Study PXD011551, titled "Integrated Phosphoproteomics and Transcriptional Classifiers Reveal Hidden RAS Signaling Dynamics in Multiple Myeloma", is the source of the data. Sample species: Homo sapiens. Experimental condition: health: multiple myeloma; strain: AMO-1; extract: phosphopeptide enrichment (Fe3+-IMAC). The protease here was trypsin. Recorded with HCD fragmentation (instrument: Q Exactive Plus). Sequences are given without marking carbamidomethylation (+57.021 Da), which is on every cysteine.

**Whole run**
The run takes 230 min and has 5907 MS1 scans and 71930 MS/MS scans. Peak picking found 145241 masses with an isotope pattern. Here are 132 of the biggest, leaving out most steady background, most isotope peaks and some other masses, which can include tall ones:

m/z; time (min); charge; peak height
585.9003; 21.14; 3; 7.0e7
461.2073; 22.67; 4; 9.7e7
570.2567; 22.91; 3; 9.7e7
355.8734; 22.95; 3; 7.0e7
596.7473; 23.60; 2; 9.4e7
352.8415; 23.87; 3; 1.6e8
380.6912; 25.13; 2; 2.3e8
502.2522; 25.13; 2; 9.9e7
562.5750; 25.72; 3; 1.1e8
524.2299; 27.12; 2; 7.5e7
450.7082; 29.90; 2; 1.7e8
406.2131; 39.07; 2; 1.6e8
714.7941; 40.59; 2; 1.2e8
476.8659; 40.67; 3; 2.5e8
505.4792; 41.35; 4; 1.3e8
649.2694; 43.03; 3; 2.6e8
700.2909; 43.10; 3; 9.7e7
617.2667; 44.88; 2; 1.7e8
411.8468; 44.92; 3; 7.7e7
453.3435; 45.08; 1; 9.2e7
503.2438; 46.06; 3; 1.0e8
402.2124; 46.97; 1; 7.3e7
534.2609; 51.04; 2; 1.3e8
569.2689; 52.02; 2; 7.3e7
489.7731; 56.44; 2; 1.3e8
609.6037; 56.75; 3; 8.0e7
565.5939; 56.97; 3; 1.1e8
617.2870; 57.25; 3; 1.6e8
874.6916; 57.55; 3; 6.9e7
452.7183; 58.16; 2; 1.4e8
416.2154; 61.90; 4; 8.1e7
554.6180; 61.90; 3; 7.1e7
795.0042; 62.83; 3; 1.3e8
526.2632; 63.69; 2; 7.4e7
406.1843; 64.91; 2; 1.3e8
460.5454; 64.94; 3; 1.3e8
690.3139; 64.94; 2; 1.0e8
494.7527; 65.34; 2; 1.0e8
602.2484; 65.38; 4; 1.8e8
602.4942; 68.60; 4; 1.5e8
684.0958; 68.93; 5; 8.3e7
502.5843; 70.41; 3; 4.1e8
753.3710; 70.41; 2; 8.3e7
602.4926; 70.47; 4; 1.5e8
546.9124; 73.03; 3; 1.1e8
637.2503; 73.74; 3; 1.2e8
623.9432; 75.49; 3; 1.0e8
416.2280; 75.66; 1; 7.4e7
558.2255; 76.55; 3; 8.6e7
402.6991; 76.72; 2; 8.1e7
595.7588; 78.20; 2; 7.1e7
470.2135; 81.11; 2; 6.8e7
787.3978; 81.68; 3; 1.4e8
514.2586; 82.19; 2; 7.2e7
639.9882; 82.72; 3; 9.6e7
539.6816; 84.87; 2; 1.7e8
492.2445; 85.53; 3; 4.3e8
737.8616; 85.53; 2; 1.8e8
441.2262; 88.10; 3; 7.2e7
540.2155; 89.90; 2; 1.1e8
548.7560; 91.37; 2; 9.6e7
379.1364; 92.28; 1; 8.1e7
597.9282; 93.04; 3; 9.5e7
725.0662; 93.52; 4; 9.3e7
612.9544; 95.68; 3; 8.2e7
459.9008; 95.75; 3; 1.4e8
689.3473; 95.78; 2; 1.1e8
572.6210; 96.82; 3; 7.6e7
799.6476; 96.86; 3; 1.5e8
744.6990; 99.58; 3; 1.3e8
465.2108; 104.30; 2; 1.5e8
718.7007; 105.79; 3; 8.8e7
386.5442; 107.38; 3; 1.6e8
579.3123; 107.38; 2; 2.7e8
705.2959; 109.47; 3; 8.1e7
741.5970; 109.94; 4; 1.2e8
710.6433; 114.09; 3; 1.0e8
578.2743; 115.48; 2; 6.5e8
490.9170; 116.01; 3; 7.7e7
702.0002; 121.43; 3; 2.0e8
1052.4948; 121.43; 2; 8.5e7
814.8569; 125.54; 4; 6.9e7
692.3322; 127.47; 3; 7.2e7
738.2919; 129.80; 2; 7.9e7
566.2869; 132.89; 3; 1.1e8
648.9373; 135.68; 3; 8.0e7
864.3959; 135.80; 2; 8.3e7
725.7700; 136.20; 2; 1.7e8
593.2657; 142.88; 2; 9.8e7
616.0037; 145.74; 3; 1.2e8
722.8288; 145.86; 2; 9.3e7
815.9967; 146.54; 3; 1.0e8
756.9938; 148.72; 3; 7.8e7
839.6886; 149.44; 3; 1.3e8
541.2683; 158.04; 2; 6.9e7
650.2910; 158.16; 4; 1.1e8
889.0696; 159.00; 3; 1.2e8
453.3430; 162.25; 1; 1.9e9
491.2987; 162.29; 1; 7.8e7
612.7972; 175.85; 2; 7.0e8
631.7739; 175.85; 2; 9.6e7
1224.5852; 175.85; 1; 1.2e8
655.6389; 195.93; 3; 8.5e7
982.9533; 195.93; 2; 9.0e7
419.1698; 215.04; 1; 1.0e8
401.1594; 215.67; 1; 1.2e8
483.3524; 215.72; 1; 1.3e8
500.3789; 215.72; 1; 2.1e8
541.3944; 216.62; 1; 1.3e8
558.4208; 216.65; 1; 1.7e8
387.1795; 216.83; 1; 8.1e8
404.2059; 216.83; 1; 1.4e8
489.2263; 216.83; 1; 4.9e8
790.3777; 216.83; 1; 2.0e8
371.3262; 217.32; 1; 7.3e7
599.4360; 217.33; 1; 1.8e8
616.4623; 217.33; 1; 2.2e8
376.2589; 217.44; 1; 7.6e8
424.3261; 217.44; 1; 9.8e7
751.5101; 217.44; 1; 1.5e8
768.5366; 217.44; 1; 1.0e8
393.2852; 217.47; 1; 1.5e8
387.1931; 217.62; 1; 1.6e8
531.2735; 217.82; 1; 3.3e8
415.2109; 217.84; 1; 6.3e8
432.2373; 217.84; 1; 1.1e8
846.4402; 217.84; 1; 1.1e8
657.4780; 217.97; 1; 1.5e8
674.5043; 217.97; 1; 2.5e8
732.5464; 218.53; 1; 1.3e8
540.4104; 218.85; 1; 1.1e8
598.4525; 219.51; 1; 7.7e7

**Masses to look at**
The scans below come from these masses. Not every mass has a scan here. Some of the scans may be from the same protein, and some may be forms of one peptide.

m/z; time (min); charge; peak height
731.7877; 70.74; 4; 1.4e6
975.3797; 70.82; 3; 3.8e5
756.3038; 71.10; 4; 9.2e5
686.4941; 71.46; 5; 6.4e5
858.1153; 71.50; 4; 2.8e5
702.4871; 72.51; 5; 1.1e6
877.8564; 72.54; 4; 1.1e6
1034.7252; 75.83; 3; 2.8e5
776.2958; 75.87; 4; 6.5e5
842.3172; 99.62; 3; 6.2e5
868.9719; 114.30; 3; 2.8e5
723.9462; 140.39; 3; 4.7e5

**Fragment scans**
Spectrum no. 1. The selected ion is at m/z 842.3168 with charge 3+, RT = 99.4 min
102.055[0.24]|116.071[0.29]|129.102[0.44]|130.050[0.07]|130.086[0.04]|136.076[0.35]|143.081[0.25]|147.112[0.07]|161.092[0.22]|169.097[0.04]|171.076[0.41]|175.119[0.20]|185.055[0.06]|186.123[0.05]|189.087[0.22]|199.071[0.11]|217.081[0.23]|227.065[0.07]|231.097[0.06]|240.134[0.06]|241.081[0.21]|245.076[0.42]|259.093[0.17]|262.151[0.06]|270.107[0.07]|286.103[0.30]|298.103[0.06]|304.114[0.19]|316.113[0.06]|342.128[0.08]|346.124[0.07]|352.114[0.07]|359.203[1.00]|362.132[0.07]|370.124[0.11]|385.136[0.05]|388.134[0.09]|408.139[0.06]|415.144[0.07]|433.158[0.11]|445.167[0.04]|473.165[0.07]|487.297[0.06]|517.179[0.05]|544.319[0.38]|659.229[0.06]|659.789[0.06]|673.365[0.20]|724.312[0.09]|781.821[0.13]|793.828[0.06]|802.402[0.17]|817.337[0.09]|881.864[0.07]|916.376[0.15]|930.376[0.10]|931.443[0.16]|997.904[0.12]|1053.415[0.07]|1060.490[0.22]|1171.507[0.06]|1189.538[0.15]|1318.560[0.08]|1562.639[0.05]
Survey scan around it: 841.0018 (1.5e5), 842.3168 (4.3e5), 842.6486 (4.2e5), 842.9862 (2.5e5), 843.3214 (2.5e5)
Interpretation: STDEYS[+79.9663]EADEEEEEEEGKPSR, probability 99%
From: Remodeling and spacing factor 1 (RSF1, Q96T23)
Fragment matches:
- 102.055: imm E
- 136.076: imm Y
- 161.092: a(2)
- 171.076: b(2)-H2O
- 175.119: y(1)
- 186.123: internal GK
- 189.087: b(2)
- 199.071: internal TD-H2O
- 217.081: internal TD
- 227.065: internal DE-H2O
- 231.097: internal EE-CO
- 241.081: internal EE-H2O
- 245.076: internal DE
- 259.093: internal EE
- 262.151: y(2)
- 286.103: b(3)-H2O
- 298.103: internal EAD-H2O
- 304.114: b(3)
- 316.113: internal EAD
- 346.124: internal TDE
- 359.203: y(3)
- 370.124: internal EEE-H2O
- 388.134: internal EEE
- 408.139: internal DEY
- 415.144: b(4)-H2O
- 433.158: b(4)
- 487.297: y(4)
- 517.179: internal EEEE
- 544.319: y(5)
- 659.789: y(11)^2
- 673.365: y(6)
- 724.312: y(12)^2
- 781.821: y(13)^2
- 802.402: y(7)
- 817.337: y(14)^2
- 881.864: y(15)^2
- 916.376: y(16)-H3PO4^2
- 931.443: y(8)
- 997.904: y(17)-H3PO4^2
- 1060.490: y(9)
- 1171.507: y(10)-H2O
- 1189.538: y(10)
- 1318.560: y(11)
- 1562.639: y(13)

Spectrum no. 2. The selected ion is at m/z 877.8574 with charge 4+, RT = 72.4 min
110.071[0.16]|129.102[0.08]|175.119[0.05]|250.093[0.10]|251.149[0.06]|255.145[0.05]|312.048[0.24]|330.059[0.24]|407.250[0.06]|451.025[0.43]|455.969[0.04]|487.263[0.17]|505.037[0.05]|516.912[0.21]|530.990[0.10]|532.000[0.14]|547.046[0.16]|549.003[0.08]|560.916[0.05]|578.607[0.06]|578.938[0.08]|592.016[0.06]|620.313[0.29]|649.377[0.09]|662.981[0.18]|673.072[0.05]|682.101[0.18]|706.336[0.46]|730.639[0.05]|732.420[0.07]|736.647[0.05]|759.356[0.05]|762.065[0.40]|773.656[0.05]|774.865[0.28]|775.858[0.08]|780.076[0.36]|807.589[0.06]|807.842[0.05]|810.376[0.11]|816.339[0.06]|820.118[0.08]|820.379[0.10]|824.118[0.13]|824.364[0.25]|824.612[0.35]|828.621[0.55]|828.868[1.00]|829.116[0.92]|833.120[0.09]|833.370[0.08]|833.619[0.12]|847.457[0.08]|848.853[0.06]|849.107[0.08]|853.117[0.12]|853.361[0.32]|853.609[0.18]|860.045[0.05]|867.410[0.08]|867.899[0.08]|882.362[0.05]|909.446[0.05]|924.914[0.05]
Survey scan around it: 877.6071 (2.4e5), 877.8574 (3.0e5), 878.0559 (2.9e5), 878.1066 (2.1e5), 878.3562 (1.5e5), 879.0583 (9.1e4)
Interpretation: LHRIET[+79.9663]DEEES[+79.9663]CDNAHGDANQPARDSQPR selected as M+1, probability 90%
From: Remodeling and spacing factor 1 (RSF1, Q96T23)
Fragment matches:
- 110.071: imm H
- 175.119: y(1)
- 251.149: b(2)
- 255.145: y(2)-NH3
- 407.250: b(3)
- 487.263: y(4)
- 516.912: y(14)^3
- 578.607: y(16)^3
- 578.938: y(16)^3 iso1
- 620.313: y(11)^2
- 649.377: b(5)
- 706.336: y(13)^2
- 732.420: b(6)-H3PO4
- 774.865: y(14)^2
- 810.376: y(15)^2
- 853.117: parent-H3PO4^4
- 853.361: parent-H3PO4^4 iso1
- 853.609: parent-H3PO4^4 iso2
- 867.410: y(16)^2
- 909.446: y(8)-NH3
- 924.914: y(17)^2

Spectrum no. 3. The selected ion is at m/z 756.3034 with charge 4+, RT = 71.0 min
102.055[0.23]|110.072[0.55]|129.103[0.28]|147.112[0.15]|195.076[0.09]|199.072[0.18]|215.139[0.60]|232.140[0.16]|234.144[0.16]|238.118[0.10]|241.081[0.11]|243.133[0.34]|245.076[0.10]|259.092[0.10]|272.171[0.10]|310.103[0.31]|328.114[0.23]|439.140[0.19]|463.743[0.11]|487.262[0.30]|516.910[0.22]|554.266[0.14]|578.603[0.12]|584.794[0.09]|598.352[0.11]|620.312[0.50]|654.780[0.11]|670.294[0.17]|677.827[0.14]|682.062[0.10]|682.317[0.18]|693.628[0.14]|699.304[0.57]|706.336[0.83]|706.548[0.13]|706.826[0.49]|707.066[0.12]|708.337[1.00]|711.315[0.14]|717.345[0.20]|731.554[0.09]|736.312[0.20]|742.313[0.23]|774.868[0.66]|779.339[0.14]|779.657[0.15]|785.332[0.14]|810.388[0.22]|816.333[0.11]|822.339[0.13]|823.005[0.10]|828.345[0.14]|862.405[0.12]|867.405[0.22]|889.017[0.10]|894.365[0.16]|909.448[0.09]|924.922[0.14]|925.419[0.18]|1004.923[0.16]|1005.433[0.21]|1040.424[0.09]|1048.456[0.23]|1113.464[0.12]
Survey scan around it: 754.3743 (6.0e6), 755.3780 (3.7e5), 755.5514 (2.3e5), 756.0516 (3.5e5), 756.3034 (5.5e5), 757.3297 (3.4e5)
Interpretation: IET[+79.9663]DEEESCDNAHGDANQPARDSQPR selected as M+1, probability 90%; alternatively IETDEEES[+79.9663]CDNAHGDANQPARDSQPR selected as M+1, probability 10%
From: Remodeling and spacing factor 1 (RSF1, Q96T23)
Fragment matches (best match):
- 102.055: imm E
- 110.072: imm H
- 215.139: a(2)
- 241.081: internal EE-H2O
- 243.133: b(2)
- 245.076: internal DE
- 259.092: internal EE
- 272.171: y(2)
- 463.743: y(8)^2
- 487.262: y(4)
- 516.910: y(14)^3
- 578.603: y(16)^3
- 584.794: y(10)^2
- 620.312: y(11)^2
- 670.294: y(18)^3
- 677.827: y(12)^2
- 699.304: y(19)^3
- 706.336: y(13)^2
- 731.554: parent-H3PO4^4
- 742.313: y(20)^3
- 774.868: y(14)^2
- 785.332: y(21)^3
- 810.388: y(15)^2
- 828.345: y(22)^3
- 867.405: y(16)^2
- 909.448: y(8)-NH3
- 924.922: y(17)^2
- 925.419: y(17)^2 iso1
- 1004.923: y(18)^2
- 1005.433: y(18)^2 iso1
- 1048.456: y(19)^2

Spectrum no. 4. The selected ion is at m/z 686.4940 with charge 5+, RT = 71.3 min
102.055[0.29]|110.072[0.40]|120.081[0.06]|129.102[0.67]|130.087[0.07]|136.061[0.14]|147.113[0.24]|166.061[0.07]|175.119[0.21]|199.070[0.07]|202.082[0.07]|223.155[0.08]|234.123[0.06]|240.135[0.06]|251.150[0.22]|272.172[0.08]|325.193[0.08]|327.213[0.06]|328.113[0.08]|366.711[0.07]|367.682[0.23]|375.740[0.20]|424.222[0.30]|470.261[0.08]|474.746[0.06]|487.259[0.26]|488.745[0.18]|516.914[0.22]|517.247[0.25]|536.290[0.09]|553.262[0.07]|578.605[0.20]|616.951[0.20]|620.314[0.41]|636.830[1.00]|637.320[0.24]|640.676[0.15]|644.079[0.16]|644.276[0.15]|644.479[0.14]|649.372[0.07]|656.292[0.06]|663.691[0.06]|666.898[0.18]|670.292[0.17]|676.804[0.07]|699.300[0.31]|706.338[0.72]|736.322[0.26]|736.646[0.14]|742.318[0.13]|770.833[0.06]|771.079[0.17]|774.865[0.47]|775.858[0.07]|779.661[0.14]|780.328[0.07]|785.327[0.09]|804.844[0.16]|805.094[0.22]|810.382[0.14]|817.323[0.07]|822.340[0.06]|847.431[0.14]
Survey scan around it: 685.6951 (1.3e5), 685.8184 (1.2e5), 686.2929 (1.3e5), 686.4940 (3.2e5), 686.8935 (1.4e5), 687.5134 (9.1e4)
Interpretation: LHRIET[+79.9663]DEEESCDNAHGDANQPARDSQPR selected as M+1, probability 90%
From: Remodeling and spacing factor 1 (RSF1, Q96T23)
Fragment matches:
- 102.055: imm E
- 110.072: imm H
- 175.119: y(1)
- 223.155: a(2)
- 251.150: b(2)
- 272.172: y(2)
- 325.193: b(5)^2
- 366.711: b(6)-H3PO4^2
- 424.222: b(7)-H3PO4^2
- 487.259: y(4)
- 488.745: b(8)-H3PO4^2
- 516.914: y(14)^3
- 517.247: y(14)^3 iso1
- 536.290: internal HRIE
- 553.262: b(9)-H3PO4^2
- 578.605: y(16)^3
- 616.951: y(17)^3
- 620.314: y(11)^2
- 649.372: b(5)
- 670.292: y(18)^3
- 699.300: y(19)^3
- 706.338: y(13)^2
- 742.318: y(20)^3
- 774.865: y(14)^2
- 785.327: y(21)^3
- 810.382: y(15)^2
- 847.431: b(7)-H3PO4

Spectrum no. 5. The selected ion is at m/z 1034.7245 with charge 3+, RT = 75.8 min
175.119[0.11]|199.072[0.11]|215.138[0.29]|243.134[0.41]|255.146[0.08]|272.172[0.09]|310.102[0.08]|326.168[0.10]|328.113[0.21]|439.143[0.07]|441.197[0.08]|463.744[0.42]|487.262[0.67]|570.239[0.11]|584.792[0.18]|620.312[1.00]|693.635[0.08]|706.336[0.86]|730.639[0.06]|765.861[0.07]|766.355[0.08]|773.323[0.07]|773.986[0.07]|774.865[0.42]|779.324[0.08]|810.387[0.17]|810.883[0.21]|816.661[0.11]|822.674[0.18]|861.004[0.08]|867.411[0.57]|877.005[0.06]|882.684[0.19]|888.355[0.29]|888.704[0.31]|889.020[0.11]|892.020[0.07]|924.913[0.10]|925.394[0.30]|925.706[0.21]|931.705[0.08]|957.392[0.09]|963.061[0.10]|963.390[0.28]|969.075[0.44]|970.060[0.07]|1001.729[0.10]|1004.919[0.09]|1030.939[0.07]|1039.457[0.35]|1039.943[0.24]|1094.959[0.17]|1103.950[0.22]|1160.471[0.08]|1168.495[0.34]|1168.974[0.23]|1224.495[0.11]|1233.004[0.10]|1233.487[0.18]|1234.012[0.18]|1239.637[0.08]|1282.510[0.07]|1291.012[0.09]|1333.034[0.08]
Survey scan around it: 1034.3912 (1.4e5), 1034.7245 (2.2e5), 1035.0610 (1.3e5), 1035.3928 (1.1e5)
Interpretation: IET[+79.9663]DEEES[+79.9663]CDNAHGDANQPARDSQPR selected as M+1, probability 99%
From: Remodeling and spacing factor 1 (RSF1, Q96T23)
Fragment matches:
- 175.119: y(1)
- 215.138: a(2)
- 243.134: b(2)
- 255.146: y(2)-NH3
- 272.172: y(2)
- 326.168: b(3)-H3PO4
- 441.197: b(4)-H3PO4
- 463.744: y(8)^2
- 487.262: y(4)
- 570.239: b(5)-H3PO4
- 584.792: y(10)^2
- 620.312: y(11)^2
- 706.336: y(13)^2
- 765.861: y(14)-H2O^2
- 766.355: y(14)-NH3^2
- 774.865: y(14)^2
- 810.387: y(15)^2
- 810.883: y(15)^2 iso1
- 867.411: y(16)^2
- 924.913: y(17)^2
- 1001.729: parent-H3PO4^3
- 1039.457: y(19)-H3PO4^2
- 1168.495: y(21)-H3PO4^2
- 1233.004: y(22)-H3PO4^2

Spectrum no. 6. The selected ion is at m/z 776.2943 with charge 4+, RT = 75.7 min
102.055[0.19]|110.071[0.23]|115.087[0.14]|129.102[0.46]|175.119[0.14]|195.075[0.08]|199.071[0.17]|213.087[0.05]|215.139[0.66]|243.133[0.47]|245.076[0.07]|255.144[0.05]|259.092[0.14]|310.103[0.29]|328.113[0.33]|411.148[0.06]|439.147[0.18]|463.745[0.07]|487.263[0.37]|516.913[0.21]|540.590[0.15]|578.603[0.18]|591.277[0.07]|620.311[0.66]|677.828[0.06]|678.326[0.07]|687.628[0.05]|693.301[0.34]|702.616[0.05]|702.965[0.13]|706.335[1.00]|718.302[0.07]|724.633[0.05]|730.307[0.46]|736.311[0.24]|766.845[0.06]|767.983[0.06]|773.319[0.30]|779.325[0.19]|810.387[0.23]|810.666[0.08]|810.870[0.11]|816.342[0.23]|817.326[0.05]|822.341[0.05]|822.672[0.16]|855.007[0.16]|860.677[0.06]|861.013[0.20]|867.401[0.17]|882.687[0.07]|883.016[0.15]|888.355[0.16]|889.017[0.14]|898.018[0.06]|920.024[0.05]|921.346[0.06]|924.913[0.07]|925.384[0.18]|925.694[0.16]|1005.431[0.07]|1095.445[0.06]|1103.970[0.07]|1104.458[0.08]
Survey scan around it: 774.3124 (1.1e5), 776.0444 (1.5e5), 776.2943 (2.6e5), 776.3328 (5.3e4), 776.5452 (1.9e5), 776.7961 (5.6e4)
Interpretation: IET[+79.9663]DEEES[+79.9663]CDNAHGDANQPARDSQPR selected as M+1, probability 95%
From: Remodeling and spacing factor 1 (RSF1, Q96T23)
Fragment matches:
- 102.055: imm E
- 110.071: imm H
- 175.119: y(1)
- 215.139: a(2)
- 243.133: b(2)
- 245.076: internal DE
- 255.144: y(2)-NH3
- 259.092: internal EE
- 463.745: y(8)^2
- 487.263: y(4)
- 516.913: y(14)^3
- 540.590: y(15)^3
- 578.603: y(16)^3
- 620.311: y(11)^2
- 677.828: y(12)^2
- 678.326: y(12)^2 iso1
- 706.335: y(13)^2
- 810.387: y(15)^2
- 855.007: y(22)^3
- 867.401: y(16)^2
- 924.913: y(17)^2
- 1103.970: y(20)-H3PO4^2

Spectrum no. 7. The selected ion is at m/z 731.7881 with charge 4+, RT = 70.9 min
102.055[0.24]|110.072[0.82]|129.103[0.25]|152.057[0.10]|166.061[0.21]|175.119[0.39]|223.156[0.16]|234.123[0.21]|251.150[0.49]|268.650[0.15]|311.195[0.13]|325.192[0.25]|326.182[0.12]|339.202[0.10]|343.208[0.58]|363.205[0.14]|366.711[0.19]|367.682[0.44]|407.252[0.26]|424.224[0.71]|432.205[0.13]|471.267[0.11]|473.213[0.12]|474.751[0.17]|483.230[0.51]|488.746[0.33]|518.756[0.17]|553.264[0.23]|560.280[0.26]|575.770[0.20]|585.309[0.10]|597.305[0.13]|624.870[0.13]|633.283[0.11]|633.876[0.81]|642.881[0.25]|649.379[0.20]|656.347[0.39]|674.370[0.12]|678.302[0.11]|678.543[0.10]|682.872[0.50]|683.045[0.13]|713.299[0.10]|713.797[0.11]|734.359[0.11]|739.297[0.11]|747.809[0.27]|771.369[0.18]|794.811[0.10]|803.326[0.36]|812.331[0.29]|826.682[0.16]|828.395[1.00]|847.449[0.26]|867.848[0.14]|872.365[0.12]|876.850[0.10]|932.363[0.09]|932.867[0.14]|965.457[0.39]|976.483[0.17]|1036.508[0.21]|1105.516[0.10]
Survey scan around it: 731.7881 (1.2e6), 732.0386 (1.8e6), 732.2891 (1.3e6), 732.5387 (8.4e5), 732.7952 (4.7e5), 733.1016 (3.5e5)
Interpretation: LHRIET[+79.9663]DEEES[+79.9663]CDNAHGDANQPAR, probability 99%
From: Remodeling and spacing factor 1 (RSF1, Q96T23)
Fragment matches:
- 102.055: imm E
- 110.072: imm H
- 175.119: y(1)
- 223.156: a(2)
- 251.150: b(2)
- 325.192: b(5)^2
- 326.182: y(3)-NH3
- 343.208: y(3)
- 366.711: b(6)-H3PO4^2
- 407.252: b(3)
- 424.224: b(7)-H3PO4^2
- 471.267: y(4)
- 473.213: b(7)^2
- 483.230: y(9)^2
- 488.746: b(8)-H3PO4^2
- 553.264: b(9)-H3PO4^2
- 575.770: y(11)^2
- 585.309: y(5)
- 633.283: y(12)^2
- 649.379: b(5)
- 656.347: y(6)
- 713.299: y(13)^2
- 713.797: y(13)^2 iso1
- 747.809: y(14)-H3PO4^2
- 771.369: y(7)
- 812.331: y(15)-H3PO4^2
- 828.395: y(8)
- 847.449: b(7)-H3PO4
- 876.850: y(16)-H3PO4^2
- 965.457: y(9)
- 976.483: b(8)-H3PO4
- 1105.516: b(9)-H3PO4

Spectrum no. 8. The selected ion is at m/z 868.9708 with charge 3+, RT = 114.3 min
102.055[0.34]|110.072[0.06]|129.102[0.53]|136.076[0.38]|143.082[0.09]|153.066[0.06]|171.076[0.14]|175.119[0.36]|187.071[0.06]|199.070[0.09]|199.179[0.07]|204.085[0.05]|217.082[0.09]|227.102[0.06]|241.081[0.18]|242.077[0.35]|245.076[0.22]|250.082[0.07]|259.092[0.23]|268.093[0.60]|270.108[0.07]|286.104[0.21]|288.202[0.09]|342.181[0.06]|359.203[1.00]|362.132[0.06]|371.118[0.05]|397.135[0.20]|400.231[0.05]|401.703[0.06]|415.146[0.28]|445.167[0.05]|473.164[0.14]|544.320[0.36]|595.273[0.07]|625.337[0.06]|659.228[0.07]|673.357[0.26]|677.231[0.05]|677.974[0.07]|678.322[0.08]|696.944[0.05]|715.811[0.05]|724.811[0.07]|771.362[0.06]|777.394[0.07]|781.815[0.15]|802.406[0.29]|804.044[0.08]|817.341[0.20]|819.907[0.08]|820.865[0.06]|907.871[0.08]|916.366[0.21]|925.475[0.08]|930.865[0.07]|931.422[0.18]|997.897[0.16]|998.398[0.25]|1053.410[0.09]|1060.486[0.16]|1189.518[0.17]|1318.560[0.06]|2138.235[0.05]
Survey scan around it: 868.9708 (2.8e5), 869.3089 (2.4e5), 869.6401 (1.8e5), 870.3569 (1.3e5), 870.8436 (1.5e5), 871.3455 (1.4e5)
Against scan 1, this peptide measures about 79.96 Da heavier. The peaks in common include scan 1's y(5), y(6), y(7), y(9), y(10), y(11), y(13)^2 and y(14)^2.
Interpretation: S[+79.9663]TDEYS[+79.9663]EADEEEEEEEGKPSR, probability 60%; alternatively ST[+79.9663]DEYS[+79.9663]EADEEEEEEEGKPSR, probability 40%
From: Remodeling and spacing factor 1 (RSF1, Q96T23)
Fragment matches (best match):
- 102.055: imm E
- 136.076: imm Y
- 171.076: b(2)-H3PO4
- 175.119: y(1)
- 187.071: internal AD
- 199.070: internal TD-H2O
- 217.082: internal TD
- 241.081: internal EE-H2O
- 245.076: internal DE
- 259.092: internal EE
- 286.104: b(3)-H3PO4
- 342.181: y(3)-NH3
- 359.203: y(3)
- 401.703: y(7)^2
- 415.146: b(4)-H3PO4
- 544.320: y(5)
- 595.273: y(10)^2
- 673.357: y(6)
- 715.811: y(12)-NH3^2
- 781.815: y(13)^2
- 802.406: y(7)
- 817.341: y(14)^2
- 916.366: y(16)-H3PO4^2
- 997.897: y(17)-H3PO4^2
- 998.398: y(17)-H3PO4^2 iso1
- 1060.486: y(9)
- 1189.518: y(10)
- 1318.560: y(11)

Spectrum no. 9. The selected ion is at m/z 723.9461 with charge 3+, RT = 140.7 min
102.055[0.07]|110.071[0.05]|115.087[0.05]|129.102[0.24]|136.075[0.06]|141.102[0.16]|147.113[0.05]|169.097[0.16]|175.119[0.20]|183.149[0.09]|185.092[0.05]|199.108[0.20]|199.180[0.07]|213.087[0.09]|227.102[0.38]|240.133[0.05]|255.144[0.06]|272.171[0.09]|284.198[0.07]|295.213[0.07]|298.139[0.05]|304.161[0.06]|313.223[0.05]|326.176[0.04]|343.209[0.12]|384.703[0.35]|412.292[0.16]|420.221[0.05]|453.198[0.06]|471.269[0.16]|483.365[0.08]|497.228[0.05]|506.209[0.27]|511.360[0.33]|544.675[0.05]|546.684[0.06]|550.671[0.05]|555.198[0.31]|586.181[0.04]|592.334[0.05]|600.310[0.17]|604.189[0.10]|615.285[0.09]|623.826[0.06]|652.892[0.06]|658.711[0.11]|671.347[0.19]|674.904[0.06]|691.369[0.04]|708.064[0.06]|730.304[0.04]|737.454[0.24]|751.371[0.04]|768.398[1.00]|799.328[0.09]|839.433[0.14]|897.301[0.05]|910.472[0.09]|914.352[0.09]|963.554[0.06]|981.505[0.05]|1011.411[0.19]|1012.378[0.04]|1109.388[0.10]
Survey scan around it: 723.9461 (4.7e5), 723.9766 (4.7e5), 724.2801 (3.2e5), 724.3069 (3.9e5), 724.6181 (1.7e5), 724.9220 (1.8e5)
Interpretation: KKY[+79.9663]SDDDEEEESEENSR selected as M+1, probability 15%; alternatively KKYSDDDEEEES[+79.9663]EENSR selected as M+1, probability 10%; alternatively KKYSDDDEEEESEENS[+79.9663]R selected as M+1, probability 5%
From: Remodeling and spacing factor 1 (RSF1, Q96T23), if the peptide is right
Fragment matches (best match):
- 102.055: imm E
- 129.102: b(2)^2
- 136.075: imm Y
- 175.119: y(1)
- 897.301: b(14)^2

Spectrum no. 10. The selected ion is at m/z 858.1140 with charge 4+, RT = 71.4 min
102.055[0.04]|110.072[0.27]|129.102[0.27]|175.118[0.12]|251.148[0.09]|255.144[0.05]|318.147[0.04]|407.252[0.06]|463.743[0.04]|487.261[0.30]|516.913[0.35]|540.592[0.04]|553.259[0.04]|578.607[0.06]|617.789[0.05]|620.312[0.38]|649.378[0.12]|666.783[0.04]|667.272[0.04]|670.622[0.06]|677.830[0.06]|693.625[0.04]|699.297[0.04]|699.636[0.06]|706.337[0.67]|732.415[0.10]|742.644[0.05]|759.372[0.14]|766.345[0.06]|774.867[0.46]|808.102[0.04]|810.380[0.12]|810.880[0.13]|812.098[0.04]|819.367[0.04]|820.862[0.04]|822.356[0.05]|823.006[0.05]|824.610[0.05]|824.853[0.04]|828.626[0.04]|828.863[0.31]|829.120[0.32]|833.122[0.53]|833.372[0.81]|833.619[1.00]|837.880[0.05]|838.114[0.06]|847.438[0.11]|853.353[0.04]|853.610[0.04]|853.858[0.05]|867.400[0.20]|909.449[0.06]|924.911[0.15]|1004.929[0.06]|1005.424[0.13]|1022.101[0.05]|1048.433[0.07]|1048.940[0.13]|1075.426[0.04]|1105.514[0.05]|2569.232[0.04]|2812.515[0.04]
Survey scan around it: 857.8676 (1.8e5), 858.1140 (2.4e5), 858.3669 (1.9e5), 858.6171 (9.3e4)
Interpretation: LHRIET[+79.9663]DEEESCDNAHGDANQPARDSQPR selected as M+2, probability 95%; alternatively LHRIET[+79.9663]DEEESCDN[+0.9840]AHGDANQPARDSQPR selected as M+1, probability 5%
From: Remodeling and spacing factor 1 (RSF1, Q96T23)
Fragment matches (best match):
- 102.055: imm E
- 110.072: imm H
- 175.118: y(1)
- 251.148: b(2)
- 255.144: y(2)-NH3
- 407.252: b(3)
- 463.743: y(8)^2
- 487.261: y(4)
- 516.913: y(14)^3
- 540.592: y(15)^3
- 553.259: b(9)-H3PO4^2
- 578.607: y(16)^3
- 617.789: b(10)-H3PO4^2
- 620.312: y(11)^2
- 649.378: b(5)
- 666.783: b(10)^2
- 677.830: y(12)^2
- 699.297: y(19)^3
- 699.636: y(19)^3 iso1
- 706.337: y(13)^2
- 732.415: b(6)-H3PO4
- 766.345: y(14)-NH3^2
- 774.867: y(14)^2
- 810.380: y(15)^2
- 810.880: y(15)^2 iso1
- 833.122: parent-H3PO4^4
- 833.372: parent-H3PO4^4 iso1
- 833.619: parent-H3PO4^4 iso2
- 847.438: b(7)-H3PO4
- 853.353: parent-NH3^4
- 853.610: parent-NH3^4 iso1
- 853.858: parent-NH3^4 iso2
- 867.400: y(16)^2
- 909.449: y(8)-NH3
- 924.911: y(17)^2
- 1004.929: y(18)^2
- 1005.424: y(18)^2 iso1
- 1048.433: y(19)^2
- 1048.940: y(19)^2 iso1
- 1105.514: b(9)-H3PO4

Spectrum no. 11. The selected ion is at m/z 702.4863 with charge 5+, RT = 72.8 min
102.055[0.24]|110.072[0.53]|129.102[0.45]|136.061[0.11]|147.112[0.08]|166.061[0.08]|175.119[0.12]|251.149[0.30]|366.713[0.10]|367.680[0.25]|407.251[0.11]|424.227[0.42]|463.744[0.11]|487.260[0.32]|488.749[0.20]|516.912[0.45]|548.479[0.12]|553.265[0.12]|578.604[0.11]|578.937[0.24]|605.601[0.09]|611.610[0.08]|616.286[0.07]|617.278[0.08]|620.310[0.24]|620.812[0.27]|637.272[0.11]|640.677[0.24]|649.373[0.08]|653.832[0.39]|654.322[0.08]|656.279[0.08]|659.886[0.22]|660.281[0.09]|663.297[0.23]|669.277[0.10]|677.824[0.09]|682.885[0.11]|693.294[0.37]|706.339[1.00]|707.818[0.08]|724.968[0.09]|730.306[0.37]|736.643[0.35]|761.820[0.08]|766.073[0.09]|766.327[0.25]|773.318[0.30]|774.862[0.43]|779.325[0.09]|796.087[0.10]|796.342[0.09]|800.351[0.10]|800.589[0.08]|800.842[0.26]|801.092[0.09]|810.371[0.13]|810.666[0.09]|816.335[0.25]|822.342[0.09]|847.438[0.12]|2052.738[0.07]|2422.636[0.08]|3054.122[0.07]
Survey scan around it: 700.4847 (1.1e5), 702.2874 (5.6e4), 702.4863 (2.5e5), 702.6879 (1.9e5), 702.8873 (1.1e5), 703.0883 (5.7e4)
Interpretation: LHRIET[+79.9663]DEEES[+79.9663]CDNAHGDANQPARDSQPR selected as M+1, probability 90%; alternatively LHRIET[+79.9663]DEEES[+79.9663]CDN[+0.9840]AHGDANQPARDSQPR, probability 10%
From: Remodeling and spacing factor 1 (RSF1, Q96T23)
Fragment matches (best match):
- 102.055: imm E
- 110.072: imm H
- 175.119: y(1)
- 251.149: b(2)
- 366.713: b(6)-H3PO4^2
- 407.251: b(3)
- 424.227: b(7)-H3PO4^2
- 463.744: y(8)^2
- 487.260: y(4)
- 488.749: b(8)-H3PO4^2
- 516.912: y(14)^3
- 553.265: b(9)-H3PO4^2
- 578.604: y(16)^3
- 578.937: y(16)^3 iso1
- 620.310: y(11)^2
- 620.812: y(11)^2 iso1
- 649.373: b(5)
- 677.824: y(12)^2
- 706.339: y(13)^2
- 774.862: y(14)^2
- 847.438: b(7)-H3PO4

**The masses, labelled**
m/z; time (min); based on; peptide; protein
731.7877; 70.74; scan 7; LHRIET[+79.9663]DEEES[+79.9663]CDNAHGDANQPAR; RSF1
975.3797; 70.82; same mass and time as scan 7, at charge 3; LHRIET[+79.9663]DEEES[+79.9663]CDNAHGDANQPAR; RSF1
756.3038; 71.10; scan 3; IET[+79.9663]DEEESCDNAHGDANQPARDSQPR selected as M+1 (site uncertain); RSF1
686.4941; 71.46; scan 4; LHRIET[+79.9663]DEEESCDNAHGDANQPARDSQPR selected as M+1; RSF1
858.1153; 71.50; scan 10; LHRIET[+79.9663]DEEESCDNAHGDANQPARDSQPR selected as M+2; RSF1
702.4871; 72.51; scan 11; LHRIET[+79.9663]DEEES[+79.9663]CDNAHGDANQPARDSQPR selected as M+1; RSF1
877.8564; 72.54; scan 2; LHRIET[+79.9663]DEEES[+79.9663]CDNAHGDANQPARDSQPR selected as M+1; RSF1
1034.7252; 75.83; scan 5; IET[+79.9663]DEEES[+79.9663]CDNAHGDANQPARDSQPR selected as M+1; RSF1
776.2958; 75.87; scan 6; IET[+79.9663]DEEES[+79.9663]CDNAHGDANQPARDSQPR selected as M+1; RSF1
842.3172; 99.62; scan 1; STDEYS[+79.9663]EADEEEEEEEGKPSR; RSF1
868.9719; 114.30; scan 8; S[+79.9663]TDEYS[+79.9663]EADEEEEEEEGKPSR (site uncertain); RSF1
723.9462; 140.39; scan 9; KKY[+79.9663]SDDDEEEESEENSR selected as M+1 (only a guess); RSF1, if the peptide is right

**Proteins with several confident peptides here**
- Scans 1, 2, 3, 4, 5, 6, 7, 8, 10 and 11: 4 peptides of Remodeling and spacing factor 1 (RSF1, Q96T23). These scans cover residues 1277-1297 and 1300-1328 of its 1441 residues. Scan 9 may belong here too.